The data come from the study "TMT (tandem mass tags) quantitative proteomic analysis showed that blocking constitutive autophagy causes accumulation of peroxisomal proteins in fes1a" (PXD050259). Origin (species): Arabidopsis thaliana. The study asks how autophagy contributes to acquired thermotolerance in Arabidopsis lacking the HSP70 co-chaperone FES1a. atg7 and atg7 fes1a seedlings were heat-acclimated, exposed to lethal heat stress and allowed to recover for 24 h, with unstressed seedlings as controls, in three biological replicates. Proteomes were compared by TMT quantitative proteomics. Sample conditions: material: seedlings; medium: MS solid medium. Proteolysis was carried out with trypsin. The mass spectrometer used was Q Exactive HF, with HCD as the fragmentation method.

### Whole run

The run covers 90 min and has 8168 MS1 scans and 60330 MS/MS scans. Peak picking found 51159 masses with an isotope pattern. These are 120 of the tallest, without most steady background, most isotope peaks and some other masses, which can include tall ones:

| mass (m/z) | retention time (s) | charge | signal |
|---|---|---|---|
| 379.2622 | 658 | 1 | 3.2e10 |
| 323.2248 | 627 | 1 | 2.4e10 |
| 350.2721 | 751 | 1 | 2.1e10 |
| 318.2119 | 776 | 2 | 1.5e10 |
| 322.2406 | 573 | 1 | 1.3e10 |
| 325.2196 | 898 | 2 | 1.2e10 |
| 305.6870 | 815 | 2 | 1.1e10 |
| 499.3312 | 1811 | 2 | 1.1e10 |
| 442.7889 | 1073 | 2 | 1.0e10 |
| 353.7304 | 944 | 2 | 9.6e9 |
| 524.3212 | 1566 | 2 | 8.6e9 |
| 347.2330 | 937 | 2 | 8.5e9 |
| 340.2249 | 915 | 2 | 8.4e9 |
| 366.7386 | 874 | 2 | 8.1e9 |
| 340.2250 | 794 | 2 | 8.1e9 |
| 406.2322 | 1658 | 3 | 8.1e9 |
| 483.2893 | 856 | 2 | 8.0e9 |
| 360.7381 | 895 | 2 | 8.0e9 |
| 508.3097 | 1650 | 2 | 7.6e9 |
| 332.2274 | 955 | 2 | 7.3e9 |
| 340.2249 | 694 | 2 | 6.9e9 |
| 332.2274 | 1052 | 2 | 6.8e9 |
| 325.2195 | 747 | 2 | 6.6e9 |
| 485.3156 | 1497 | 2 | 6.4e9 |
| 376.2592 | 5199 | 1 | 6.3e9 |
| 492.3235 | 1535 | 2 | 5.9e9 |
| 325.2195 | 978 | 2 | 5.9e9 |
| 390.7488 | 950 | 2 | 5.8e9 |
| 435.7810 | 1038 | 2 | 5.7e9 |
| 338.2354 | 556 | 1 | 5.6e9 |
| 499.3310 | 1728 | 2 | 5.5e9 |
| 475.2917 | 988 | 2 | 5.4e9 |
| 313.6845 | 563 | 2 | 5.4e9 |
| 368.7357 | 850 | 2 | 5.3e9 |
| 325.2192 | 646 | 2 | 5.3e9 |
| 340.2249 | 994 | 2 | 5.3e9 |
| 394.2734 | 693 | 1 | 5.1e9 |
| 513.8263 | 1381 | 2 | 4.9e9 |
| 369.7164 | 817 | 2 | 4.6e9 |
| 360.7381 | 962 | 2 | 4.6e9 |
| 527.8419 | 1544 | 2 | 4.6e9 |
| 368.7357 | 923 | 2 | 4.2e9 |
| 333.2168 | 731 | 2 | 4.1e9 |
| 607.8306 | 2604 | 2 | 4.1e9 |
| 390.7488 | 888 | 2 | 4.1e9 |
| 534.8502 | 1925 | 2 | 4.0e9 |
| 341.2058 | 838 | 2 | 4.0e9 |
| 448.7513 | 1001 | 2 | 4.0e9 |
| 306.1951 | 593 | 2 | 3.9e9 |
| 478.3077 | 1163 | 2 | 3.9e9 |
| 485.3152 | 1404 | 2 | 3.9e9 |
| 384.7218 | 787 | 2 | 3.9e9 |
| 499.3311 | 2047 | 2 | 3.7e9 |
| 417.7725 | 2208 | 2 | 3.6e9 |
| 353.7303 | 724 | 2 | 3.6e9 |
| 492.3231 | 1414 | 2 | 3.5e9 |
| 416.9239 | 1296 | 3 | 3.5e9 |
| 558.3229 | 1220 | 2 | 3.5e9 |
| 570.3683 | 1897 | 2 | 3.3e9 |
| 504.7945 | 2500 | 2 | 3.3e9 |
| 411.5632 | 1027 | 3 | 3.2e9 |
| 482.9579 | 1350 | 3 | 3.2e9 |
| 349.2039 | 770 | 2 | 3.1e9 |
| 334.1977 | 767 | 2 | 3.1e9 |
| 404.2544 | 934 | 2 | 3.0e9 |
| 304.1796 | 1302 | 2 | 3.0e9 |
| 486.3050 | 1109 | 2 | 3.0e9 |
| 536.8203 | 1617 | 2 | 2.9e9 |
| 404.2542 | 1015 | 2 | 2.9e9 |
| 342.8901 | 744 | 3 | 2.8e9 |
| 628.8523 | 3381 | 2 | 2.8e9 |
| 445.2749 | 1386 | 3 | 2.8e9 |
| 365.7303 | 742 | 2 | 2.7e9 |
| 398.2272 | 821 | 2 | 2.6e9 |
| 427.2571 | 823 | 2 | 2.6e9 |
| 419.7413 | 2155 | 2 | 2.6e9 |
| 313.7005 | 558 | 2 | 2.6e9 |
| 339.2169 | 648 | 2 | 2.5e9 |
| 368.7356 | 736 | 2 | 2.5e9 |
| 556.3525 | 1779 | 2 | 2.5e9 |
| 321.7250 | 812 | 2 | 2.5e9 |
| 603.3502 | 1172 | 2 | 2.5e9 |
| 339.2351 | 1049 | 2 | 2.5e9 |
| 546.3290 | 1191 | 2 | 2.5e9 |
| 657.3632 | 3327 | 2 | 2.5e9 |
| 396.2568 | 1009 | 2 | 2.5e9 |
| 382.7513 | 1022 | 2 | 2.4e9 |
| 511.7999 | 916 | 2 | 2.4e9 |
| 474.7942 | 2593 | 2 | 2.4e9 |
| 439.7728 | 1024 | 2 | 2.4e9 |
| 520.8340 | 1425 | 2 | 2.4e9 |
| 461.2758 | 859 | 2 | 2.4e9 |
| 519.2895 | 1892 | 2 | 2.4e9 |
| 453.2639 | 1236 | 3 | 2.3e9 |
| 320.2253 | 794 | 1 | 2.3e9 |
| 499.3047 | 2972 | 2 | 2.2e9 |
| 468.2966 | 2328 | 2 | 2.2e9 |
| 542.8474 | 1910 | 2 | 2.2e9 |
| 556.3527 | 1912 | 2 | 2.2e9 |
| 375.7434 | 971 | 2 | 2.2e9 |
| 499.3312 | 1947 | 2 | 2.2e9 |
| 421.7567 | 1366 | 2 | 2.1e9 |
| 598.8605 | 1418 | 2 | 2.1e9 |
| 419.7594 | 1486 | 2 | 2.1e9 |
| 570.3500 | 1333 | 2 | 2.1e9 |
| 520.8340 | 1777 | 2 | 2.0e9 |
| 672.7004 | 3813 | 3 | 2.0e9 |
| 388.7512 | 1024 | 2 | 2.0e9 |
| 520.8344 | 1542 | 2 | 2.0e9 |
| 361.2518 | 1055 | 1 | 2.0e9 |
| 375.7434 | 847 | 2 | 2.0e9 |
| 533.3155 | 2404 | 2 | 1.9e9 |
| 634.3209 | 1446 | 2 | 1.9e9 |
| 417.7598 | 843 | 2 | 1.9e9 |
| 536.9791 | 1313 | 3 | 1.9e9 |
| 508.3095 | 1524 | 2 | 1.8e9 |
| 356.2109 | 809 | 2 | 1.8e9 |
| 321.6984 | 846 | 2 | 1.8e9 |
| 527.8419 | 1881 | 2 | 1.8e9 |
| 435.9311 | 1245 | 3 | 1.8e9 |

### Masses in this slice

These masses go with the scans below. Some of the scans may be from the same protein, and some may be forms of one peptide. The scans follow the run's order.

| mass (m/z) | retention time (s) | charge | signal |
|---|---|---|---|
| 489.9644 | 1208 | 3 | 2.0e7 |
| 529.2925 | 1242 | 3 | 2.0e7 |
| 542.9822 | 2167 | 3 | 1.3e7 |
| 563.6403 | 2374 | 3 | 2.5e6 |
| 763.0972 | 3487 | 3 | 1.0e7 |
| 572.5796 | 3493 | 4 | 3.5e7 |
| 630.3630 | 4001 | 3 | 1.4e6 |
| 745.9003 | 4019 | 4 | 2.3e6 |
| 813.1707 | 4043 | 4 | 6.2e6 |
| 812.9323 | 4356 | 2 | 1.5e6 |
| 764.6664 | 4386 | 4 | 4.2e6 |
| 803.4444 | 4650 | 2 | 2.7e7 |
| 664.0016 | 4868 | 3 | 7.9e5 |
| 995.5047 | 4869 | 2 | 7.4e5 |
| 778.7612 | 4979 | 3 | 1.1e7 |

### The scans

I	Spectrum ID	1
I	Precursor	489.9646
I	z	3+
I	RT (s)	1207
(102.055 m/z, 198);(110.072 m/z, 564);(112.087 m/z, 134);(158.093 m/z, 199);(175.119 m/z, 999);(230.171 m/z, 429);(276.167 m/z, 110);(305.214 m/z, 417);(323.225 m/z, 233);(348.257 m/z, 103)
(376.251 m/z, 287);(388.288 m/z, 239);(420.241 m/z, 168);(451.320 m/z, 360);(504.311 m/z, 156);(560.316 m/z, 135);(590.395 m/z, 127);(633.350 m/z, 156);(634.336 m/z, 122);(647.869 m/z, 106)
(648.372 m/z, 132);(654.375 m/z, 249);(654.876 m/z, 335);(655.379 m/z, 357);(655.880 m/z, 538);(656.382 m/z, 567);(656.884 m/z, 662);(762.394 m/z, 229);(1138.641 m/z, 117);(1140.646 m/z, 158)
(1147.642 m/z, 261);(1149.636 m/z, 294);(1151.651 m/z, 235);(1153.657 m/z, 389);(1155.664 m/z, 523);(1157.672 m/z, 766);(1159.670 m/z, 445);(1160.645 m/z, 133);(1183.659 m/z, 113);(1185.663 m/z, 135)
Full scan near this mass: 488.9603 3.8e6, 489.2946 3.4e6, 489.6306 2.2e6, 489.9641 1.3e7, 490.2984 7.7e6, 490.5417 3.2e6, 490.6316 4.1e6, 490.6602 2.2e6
Annotation:
E immonium 102.055
R-NH3 immonium 112.087
y1-NH3 158.093
y1 175.119
tag ion 305.214
a1 348.257
b1 376.251
b2 504.311
y2-NH3 590.395
b3 633.350
b4 762.394
Candidate sequences:
1) [TMTpro]-AQEEVK[TMTpro]R - very high
From: 26S proteasome regulatory subunit 6B homolog (RPT3, Q9SEI4)

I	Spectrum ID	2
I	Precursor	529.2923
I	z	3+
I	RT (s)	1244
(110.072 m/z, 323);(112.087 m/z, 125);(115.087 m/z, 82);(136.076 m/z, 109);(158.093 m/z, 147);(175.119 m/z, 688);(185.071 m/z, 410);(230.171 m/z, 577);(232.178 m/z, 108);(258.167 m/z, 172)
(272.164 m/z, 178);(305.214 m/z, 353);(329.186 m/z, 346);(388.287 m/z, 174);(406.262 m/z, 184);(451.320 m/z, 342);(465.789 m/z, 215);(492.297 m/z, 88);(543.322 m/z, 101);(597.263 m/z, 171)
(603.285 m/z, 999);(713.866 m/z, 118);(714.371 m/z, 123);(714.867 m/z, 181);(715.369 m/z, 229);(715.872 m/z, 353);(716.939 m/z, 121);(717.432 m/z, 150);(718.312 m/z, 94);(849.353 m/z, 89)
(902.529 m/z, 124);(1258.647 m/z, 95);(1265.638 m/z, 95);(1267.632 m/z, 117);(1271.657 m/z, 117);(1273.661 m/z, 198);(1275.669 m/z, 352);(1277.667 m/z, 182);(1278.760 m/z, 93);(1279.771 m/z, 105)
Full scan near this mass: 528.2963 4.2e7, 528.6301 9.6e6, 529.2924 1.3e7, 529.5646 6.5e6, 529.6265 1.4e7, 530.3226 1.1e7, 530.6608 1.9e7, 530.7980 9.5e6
Annotation:
R-NH3 immonium 112.087
y1-NH3 158.093
y1 175.119
tag ion 305.214
b3++ 492.297
y6 603.285
y7 718.312
y8 849.353
Candidate sequences:
1) [TMTpro]-K[TMTpro]MDAGGNER - very high
From: ADP-ribosylation factor GTPase-activating protein AGD7 (AGD7, O80925)

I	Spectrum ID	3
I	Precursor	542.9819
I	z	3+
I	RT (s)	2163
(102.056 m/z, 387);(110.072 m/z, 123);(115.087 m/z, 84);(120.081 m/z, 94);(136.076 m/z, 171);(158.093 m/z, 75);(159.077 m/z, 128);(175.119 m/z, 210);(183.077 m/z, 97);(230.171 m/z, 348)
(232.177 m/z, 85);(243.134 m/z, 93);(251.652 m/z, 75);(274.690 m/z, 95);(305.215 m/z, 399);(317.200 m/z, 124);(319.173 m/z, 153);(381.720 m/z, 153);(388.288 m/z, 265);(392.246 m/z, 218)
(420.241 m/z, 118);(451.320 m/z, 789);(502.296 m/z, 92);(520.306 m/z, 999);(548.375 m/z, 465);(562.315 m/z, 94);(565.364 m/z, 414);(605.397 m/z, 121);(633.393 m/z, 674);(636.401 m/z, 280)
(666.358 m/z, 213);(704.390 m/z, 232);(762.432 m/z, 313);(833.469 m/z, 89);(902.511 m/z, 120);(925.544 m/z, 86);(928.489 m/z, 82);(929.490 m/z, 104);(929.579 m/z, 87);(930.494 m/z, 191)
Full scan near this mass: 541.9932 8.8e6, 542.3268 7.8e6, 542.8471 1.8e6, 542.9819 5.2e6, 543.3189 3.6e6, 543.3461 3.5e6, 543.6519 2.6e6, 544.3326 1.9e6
Annotation:
E immonium 102.056
int(AS) 159.077
int(LE) 243.134
tag ion 305.215
b1 392.246
y1 451.320
b2-H2O 502.296
b2 520.306
y2 565.364
a3 605.397
b3 633.393
y3 636.401
b4 762.432
b5 833.469
Candidate sequences:
1) [TMTpro]-SQLEASAANK[TMTpro] - very high
From: ADP-ribosylation factor GTPase-activating protein AGD7 (AGD7, O80925)

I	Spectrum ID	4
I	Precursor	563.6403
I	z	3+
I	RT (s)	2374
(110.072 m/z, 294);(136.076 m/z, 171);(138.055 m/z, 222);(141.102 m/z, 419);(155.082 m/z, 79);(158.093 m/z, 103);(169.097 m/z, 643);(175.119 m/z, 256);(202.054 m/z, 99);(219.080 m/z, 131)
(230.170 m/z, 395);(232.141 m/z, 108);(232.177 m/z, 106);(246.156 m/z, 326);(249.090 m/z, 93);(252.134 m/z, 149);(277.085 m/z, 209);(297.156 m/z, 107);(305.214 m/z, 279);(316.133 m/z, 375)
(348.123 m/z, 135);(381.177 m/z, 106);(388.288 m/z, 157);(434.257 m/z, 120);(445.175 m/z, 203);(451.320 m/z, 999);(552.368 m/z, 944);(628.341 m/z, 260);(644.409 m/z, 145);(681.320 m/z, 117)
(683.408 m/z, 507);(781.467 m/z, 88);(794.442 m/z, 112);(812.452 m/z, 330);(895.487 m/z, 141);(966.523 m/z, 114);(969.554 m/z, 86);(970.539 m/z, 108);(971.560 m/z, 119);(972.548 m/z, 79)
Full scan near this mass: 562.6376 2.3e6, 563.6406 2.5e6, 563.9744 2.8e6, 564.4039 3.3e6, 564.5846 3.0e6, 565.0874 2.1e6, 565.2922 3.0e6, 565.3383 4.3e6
Annotation:
H immonium 110.072
y1-NH3 158.093
y1 175.119
tag ion 305.214
b1 434.257
y6 644.409
b3 681.320
y7 781.467
Candidate sequences:
1) [TMTpro]-EC[Carbamidomethyl]SVQHSIVGIR - high
From: Glucose-1-phosphate adenylyltransferase large subunit 2, chloroplastic (APL2, P55230)

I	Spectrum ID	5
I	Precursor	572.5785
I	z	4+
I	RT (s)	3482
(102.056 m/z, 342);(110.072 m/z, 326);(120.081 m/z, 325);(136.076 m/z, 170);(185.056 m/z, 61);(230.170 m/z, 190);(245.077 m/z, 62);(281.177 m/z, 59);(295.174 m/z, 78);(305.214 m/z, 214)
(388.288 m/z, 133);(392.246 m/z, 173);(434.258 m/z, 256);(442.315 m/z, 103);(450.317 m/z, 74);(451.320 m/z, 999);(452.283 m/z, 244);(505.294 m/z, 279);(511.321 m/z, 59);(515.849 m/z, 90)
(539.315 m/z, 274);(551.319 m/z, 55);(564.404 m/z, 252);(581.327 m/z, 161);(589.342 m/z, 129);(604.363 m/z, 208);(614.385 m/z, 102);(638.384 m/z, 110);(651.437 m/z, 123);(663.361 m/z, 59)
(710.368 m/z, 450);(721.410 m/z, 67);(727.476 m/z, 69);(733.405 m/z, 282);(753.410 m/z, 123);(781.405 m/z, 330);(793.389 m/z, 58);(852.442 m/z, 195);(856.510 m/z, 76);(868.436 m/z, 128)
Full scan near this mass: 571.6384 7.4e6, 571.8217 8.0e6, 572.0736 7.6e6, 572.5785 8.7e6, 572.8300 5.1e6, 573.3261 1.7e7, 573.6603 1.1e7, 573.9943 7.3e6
Annotation:
E immonium 102.056
H immonium 110.072
Y immonium 136.076
tag ion 305.214
b1 434.258
y1 451.320
b2 505.294
b3 604.363
y2 614.385
y9++ 721.410
b4 733.405
y4 856.510
Candidate sequences:
1) [TMTpro]-EAVELPLTHHELYK[TMTpro] - very high
From: 26S proteasome regulatory subunit 6B homolog (RPT3, Q9SEI4)
Likely interfering peptide: [TMTpro]-EFEAATNSLK[TMTpro] (3+, m/z 573.33): y2 564.404, b2 581.327, y3 651.437, b3 710.368, b4 781.405, b5 852.442

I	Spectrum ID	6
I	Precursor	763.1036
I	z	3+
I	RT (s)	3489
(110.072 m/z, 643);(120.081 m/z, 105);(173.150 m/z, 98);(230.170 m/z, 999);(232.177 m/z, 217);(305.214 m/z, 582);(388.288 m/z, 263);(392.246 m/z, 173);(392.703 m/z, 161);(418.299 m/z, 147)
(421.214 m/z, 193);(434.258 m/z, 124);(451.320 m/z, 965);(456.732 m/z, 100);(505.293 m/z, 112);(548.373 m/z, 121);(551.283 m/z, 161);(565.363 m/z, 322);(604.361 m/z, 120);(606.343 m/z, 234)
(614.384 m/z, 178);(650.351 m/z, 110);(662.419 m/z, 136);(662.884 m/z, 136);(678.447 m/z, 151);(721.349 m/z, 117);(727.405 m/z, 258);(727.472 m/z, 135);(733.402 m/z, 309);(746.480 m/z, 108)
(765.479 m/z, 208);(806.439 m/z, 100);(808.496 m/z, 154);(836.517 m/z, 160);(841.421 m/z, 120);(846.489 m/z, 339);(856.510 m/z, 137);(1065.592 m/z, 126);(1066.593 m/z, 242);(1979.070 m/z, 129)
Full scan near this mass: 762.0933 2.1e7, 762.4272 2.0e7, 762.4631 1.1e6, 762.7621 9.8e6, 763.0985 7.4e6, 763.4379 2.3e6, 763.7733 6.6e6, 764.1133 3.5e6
Same neutral mass as scan 5, at another charge and at about the same time. The peaks in common include that scan's b1, b2, b3, b4, y1, y2 and y4.
Annotation:
H immonium 110.072
tag ion 305.214
b1 434.258
y1 451.320
b2 505.293
b3 604.361
y2 614.384
y3 727.472
b4 733.402
b5 846.489
y4 856.510
Candidate sequences:
1) [TMTpro]-EAVELPLTHHELYK[TMTpro] - very high
From: 26S proteasome regulatory subunit 6B homolog (RPT3, Q9SEI4)

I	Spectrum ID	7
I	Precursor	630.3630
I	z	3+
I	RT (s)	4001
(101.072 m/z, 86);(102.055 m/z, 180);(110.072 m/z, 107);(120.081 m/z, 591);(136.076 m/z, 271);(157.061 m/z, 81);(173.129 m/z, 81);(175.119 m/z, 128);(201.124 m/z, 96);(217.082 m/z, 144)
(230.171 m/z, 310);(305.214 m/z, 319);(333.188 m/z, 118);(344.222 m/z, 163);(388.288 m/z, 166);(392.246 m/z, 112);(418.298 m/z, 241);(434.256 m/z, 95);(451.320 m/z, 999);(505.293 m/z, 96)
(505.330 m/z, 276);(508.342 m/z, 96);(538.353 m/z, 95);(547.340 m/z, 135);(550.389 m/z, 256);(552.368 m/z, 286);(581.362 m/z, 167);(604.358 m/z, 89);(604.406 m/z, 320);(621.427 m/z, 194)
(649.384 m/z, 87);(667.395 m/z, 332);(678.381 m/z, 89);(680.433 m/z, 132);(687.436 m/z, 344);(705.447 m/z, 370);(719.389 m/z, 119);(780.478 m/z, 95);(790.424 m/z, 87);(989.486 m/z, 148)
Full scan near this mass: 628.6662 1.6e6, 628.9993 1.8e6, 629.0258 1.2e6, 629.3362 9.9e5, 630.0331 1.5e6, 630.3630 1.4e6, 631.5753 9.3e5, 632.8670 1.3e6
Annotation:
E immonium 102.055
F immonium 120.081
tag ion 305.214
b1 434.256
y1 451.320
b2 505.293
y2 550.389
b3 604.358
y3-NH3 604.406
y3 621.427
b4 719.389
b8-H2O 989.486
Candidate sequences:
1) [TMTpro]-EAVDGGSSFLAVK[TMTpro] as its M+1 isotope - very high
From: Flavonol 3-O-glucosyltransferase UGT71C1 (UGT71C1, O82381)

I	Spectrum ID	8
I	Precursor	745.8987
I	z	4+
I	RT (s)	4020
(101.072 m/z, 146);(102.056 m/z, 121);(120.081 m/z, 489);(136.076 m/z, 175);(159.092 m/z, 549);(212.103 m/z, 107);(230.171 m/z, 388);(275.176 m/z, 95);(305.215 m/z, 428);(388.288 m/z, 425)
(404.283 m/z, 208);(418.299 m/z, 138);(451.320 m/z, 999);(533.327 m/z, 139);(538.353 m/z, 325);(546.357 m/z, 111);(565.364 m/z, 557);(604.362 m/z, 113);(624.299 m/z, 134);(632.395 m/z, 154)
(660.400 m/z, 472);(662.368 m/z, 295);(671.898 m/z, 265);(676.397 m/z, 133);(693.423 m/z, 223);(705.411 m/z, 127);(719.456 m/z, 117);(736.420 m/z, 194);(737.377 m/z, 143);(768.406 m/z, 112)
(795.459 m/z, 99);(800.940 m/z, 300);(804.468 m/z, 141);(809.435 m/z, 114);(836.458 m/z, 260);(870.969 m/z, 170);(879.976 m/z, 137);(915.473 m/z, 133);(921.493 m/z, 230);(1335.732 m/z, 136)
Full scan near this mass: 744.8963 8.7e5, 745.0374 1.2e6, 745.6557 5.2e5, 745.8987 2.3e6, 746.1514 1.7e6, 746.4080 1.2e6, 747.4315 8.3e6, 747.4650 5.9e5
Annotation:
Q immonium 101.072
E immonium 102.056
F immonium 120.081
W immonium 159.092
tag ion 305.215
b1 404.283
y1 451.320
b2 533.327
y2 565.364
b3 662.368
b6++ 671.898
y3-NH3 676.397
y3 693.423
b7++ 736.420
b8++ 800.940
b4 809.435
b9++ 836.458
b10-H2O++ 870.969
b10++ 879.976
b11-H2O++ 921.493
Candidate sequences:
1) [TMTpro]-VEEFTK[TMTpro]EEASTWNQQNK[TMTpro] - very high
From: ADP-ribosylation factor GTPase-activating protein AGD7 (AGD7, O80925)

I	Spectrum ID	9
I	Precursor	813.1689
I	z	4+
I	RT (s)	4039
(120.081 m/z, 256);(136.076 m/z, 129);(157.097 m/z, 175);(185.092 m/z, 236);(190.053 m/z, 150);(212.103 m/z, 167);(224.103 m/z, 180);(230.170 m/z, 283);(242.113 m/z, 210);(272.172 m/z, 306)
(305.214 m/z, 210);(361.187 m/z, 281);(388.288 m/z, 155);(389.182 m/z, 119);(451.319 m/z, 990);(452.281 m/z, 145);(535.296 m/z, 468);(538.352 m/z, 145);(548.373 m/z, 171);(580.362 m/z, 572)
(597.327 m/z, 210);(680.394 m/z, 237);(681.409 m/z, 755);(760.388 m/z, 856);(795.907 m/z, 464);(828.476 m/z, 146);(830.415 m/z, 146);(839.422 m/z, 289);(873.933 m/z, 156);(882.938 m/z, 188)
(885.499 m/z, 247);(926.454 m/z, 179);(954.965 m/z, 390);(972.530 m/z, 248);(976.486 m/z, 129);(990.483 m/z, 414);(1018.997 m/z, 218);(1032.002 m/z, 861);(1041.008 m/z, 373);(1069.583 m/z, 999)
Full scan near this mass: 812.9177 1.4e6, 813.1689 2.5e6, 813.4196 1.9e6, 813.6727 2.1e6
Annotation:
F immonium 120.081
int(PS-CO) 157.097
int(PS) 185.092
int(PN) 212.103
int(PSG-H2O) 224.103
int(PSG) 242.113
tag ion 305.214
int(PSGF) 389.182
y1 451.319
b1 452.281
y7++ 535.296
y2 580.362
b7++ 597.327
b3 680.394
y3 681.409
b10++ 760.388
b11++ 795.907
y4 828.476
b12-H2O++ 830.415
b12++ 839.422
b13-H2O++ 873.933
b13++ 882.938
y5 885.499
b14++ 926.454
b15++ 954.965
y6 972.530
b16++ 990.483
b17-H2O++ 1032.002
b17++ 1041.008
y7 1069.583
Candidate sequences:
1) [TMTpro]-FLDEERVPNDASSSGATVPSGFTEK[TMTpro] as its M+1 isotope - very high
From: Protein DNA-DAMAGE INDUCIBLE 1 (DDI1, Q1EBV4)

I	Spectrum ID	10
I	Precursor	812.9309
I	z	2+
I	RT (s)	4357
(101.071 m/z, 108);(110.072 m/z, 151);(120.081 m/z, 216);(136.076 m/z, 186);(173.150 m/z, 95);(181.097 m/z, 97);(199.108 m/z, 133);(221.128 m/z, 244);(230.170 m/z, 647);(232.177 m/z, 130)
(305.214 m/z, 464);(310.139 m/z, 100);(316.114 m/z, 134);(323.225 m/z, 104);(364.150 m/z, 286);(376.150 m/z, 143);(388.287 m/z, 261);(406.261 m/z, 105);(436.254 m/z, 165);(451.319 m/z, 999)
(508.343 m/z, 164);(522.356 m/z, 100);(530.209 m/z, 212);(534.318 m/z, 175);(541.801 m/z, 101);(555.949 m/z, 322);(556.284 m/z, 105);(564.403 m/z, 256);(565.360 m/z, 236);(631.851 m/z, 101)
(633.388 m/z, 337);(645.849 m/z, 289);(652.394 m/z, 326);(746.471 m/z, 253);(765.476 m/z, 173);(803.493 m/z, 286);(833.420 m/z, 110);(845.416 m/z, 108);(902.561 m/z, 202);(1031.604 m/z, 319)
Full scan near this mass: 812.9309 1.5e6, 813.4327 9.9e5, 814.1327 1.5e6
Annotation:
F immonium 120.081
tag ion 305.214
int(DEA) 316.114
b1 436.254
y1 451.319
y3-H2O 633.388
b4 845.416
Candidate sequences:
1) [TMTpro]-MFFDEAEK[TMTpro] - high
From: Phytoene synthase 1, chloroplastic (PSY1, P37271)

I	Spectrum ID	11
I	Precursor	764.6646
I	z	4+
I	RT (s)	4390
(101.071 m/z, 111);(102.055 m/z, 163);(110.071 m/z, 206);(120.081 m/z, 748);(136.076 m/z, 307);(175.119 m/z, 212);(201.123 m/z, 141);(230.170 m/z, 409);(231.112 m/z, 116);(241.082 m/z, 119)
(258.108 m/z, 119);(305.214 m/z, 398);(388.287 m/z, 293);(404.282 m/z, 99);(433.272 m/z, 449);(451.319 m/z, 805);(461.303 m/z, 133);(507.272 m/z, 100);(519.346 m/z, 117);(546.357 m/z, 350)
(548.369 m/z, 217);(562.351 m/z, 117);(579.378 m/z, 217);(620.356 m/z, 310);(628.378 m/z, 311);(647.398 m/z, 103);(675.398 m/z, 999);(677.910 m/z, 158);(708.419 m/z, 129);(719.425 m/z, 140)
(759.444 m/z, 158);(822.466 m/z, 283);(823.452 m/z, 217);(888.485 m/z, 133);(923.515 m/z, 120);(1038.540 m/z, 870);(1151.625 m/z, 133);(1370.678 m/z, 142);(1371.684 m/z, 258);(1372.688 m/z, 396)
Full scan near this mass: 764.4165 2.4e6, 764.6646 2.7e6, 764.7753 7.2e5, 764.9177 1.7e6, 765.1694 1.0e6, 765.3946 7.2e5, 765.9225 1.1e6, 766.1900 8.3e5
Annotation:
Q immonium 101.071
E immonium 102.055
F immonium 120.081
Y immonium 136.076
int(QE) 258.108
tag ion 305.214
b1 433.272
y1 451.319
b2 546.357
y2-NH3 562.351
y2 579.378
y5++ 628.378
a3 647.398
b3 675.398
y6++ 677.910
y3 708.419
y7++ 759.444
b4 822.466
y4 823.452
y9++ 888.485
b5 923.515
b6 1038.540
b7 1151.625
Candidate sequences:
1) [TMTpro]-QLEFTDIQEEYVK[TMTpro]DEQK[TMTpro] as its M+1 isotope - moderate
2) [TMTpro]-QLEFTDIQ[Deamidated]EEYVK[TMTpro]DEQK[TMTpro] - very low
From: 26S proteasome regulatory subunit 6B homolog (RPT3, Q9SEI4)

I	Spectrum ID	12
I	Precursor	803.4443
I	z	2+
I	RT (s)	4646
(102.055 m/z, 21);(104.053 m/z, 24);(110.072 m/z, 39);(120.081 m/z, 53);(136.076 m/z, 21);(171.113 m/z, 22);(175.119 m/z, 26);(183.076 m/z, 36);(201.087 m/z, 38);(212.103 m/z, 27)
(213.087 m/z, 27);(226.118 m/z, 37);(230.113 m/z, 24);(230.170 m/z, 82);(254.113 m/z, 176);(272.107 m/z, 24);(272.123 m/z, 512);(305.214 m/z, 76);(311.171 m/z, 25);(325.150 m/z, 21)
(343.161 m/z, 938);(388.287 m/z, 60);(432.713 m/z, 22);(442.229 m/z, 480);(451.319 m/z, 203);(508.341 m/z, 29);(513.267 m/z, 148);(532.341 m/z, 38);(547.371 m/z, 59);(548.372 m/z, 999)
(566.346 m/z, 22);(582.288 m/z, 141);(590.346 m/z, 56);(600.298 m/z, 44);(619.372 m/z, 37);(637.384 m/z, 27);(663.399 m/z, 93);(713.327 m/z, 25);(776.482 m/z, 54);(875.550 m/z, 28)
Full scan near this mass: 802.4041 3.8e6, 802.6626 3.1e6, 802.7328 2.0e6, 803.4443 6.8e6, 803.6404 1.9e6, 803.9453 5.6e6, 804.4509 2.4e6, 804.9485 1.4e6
Annotation:
M immonium 104.053
int(AV) 171.113
b2-H2O 183.076
b2 201.087
int(SAA-H2O) 212.103
int(DP) 213.087
int(SAA) 230.113
b3-H2O 254.113
b3 272.123
tag ion 305.214
b4-H2O 325.150
b4 343.161
b5 442.229
y1 451.319
b6 513.267
y2 548.372
b7-H2O 582.288
b7 600.298
y3 663.399
b8-H2O 713.327
y4 776.482
y5 875.550
Candidate sequences:
1) [Acetyl]-ASAAVASMVLDPK[TMTpro] - very high
From: 26S proteasome regulatory subunit 6B homolog (RPT3, Q9SEI4)

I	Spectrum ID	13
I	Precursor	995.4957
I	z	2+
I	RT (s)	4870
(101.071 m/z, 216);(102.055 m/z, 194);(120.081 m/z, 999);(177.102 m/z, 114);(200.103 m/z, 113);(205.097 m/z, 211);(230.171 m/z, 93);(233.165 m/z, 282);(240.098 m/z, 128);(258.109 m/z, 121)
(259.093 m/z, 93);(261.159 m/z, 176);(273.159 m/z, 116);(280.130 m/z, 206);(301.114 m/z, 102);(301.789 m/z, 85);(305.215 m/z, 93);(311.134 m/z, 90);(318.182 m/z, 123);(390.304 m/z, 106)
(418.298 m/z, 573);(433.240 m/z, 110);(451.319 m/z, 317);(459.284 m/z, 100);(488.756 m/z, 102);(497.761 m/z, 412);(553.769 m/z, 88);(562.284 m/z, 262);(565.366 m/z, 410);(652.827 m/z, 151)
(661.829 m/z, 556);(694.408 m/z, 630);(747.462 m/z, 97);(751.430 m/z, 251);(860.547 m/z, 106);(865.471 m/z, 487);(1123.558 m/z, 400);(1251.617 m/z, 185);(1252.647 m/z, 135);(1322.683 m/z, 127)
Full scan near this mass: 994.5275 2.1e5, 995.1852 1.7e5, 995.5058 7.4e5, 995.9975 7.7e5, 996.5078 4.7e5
Annotation:
Q immonium 101.071
E immonium 102.055
F immonium 120.081
int(GF-CO) 177.102
int(QA) 200.103
int(GF) 205.097
int(FL-CO) 233.165
int(EQ-H2O) 240.098
int(EQ) 258.109
int(EE) 259.093
int(FL) 261.159
y3 280.130
int(EGN) 301.114
tag ion 305.215
int(GFL) 318.182
a1 390.304
b1 418.298
b2 565.366
b3 694.408
b4 751.430
b5 865.471
b7 1123.558
b8 1251.617
Candidate sequences:
1) [TMTpro]-LFEGNEEQAAGFLFGG - very high
From: Protein DNA-DAMAGE INDUCIBLE 1 (DDI1, Q1EBV4)

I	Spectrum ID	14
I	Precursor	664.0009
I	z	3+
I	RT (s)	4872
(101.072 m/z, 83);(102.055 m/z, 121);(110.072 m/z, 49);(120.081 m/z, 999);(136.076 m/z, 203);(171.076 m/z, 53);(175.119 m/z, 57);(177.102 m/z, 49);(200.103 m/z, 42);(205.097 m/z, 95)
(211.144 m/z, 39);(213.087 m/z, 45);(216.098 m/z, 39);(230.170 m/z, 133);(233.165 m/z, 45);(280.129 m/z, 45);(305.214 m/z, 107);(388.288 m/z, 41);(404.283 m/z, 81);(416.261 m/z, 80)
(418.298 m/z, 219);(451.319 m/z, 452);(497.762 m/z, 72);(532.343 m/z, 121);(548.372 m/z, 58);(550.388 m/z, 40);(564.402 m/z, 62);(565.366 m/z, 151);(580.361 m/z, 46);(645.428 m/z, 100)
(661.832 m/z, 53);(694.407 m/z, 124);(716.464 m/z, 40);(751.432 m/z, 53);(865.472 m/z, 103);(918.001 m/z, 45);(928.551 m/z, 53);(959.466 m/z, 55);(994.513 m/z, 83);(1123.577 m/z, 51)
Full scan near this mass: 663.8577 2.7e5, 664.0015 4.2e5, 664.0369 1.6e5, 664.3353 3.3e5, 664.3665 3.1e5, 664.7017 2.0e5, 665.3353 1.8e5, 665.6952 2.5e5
The same neutral mass as scan 13, in a different charge state and at about the same time. The peaks in common include scan 13's b1, b2, b3, b4, b5 and y3.
Annotation:
Q immonium 101.072
E immonium 102.055
F immonium 120.081
int(GF-CO) 177.102
int(QA) 200.103
int(GF) 205.097
y3 280.129
tag ion 305.214
b1 418.298
b2 565.366
b3 694.407
b4 751.432
b5 865.472
b6 994.513
Candidate sequences:
1) [TMTpro]-LFEGNEEQAAGFLFGG - very high
From: Protein DNA-DAMAGE INDUCIBLE 1 (DDI1, Q1EBV4)

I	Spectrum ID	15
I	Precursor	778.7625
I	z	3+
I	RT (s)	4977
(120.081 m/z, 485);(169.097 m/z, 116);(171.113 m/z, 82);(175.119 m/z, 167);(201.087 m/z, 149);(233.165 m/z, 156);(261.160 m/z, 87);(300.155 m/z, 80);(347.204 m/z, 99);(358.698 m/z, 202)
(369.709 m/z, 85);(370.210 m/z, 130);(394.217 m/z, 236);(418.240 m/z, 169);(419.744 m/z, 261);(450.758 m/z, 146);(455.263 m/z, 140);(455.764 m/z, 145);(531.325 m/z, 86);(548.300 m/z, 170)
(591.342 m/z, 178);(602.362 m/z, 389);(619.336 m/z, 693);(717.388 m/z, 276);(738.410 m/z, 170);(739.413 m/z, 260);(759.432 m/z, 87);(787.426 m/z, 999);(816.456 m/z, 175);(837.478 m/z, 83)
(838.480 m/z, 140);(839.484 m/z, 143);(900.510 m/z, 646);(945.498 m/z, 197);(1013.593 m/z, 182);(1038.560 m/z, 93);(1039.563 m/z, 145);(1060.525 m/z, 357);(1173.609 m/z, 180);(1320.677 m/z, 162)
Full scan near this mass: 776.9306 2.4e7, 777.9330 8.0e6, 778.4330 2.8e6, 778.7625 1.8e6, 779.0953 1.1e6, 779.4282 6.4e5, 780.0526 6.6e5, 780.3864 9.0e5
Annotation:
F immonium 120.081
int(AP) 169.097
y1 175.119
int(IF-CO) 233.165
int(IF) 261.160
int(DAI) 300.155
y3 347.204
y4 418.240
y5 531.325
b2 548.300
a3 591.342
y6 602.362
b3 619.336
y7 717.388
a5 759.432
b5 787.426
y8 816.456
b6 900.510
y9 945.498
b7 1013.593
y10 1060.525
y11 1173.609
y12 1320.677
Candidate sequences:
1) [TMTpro]-ENAPAIIFIDEVDAIATAR as its M+1 isotope - very high
From: 26S proteasome regulatory subunit 6B homolog (RPT3, Q9SEI4)

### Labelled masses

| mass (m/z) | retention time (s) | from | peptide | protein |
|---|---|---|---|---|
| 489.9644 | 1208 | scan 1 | [TMTpro]-AQEEVK[TMTpro]R | RPT3 |
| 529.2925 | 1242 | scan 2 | [TMTpro]-K[TMTpro]MDAGGNER | AGD7 |
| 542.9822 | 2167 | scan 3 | [TMTpro]-SQLEASAANK[TMTpro] | AGD7 |
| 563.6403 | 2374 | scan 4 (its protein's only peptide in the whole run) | [TMTpro]-EC[Carbamidomethyl]SVQHSIVGIR | APL2 (rests on one peptide) |
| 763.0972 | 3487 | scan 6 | [TMTpro]-EAVELPLTHHELYK[TMTpro] | RPT3 |
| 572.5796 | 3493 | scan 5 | [TMTpro]-EAVELPLTHHELYK[TMTpro] | RPT3 |
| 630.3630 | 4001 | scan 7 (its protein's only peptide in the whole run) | [TMTpro]-EAVDGGSSFLAVK[TMTpro] as its M+1 isotope | UGT71C1 (rests on one peptide) |
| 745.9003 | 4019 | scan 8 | [TMTpro]-VEEFTK[TMTpro]EEASTWNQQNK[TMTpro] | AGD7 |
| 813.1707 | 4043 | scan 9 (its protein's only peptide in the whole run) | [TMTpro]-FLDEERVPNDASSSGATVPSGFTEK[TMTpro] as its M+1 isotope | DDI1 (rests on one peptide) |
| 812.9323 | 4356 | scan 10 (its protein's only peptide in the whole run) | [TMTpro]-MFFDEAEK[TMTpro] | PSY1 (rests on one peptide) |
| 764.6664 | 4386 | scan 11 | [TMTpro]-QLEFTDIQEEYVK[TMTpro]DEQK[TMTpro] as its M+1 isotope (uncertain) | RPT3 |
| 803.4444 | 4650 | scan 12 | [Acetyl]-ASAAVASMVLDPK[TMTpro] | RPT3 |
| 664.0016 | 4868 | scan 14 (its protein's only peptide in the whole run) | [TMTpro]-LFEGNEEQAAGFLFGG | DDI1 (rests on one peptide) |
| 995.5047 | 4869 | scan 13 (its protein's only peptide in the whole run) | [TMTpro]-LFEGNEEQAAGFLFGG | DDI1 (rests on one peptide) |
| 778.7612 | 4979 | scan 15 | [TMTpro]-ENAPAIIFIDEVDAIATAR as its M+1 isotope | RPT3 |

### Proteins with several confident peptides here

- Scans 1, 5, 6, 11, 12 and 15: 5 peptides of 26S proteasome regulatory subunit 6B homolog (RPT3, Q9SEI4). These scans cover residues 2-14, 40-56, 65-71, 169-182 and 246-264 of its 408 residues.
- Scans 2, 3 and 8: 3 peptides of ADP-ribosylation factor GTPase-activating protein AGD7 (AGD7, O80925). These scans cover residues 71-79, 199-208 and 331-347 of its 456 residues.
- Scans 9, 13 and 14: 2 peptides of Protein DNA-DAMAGE INDUCIBLE 1 (DDI1, Q1EBV4). These scans cover residues 328-352 and 399-414 of its 414 residues.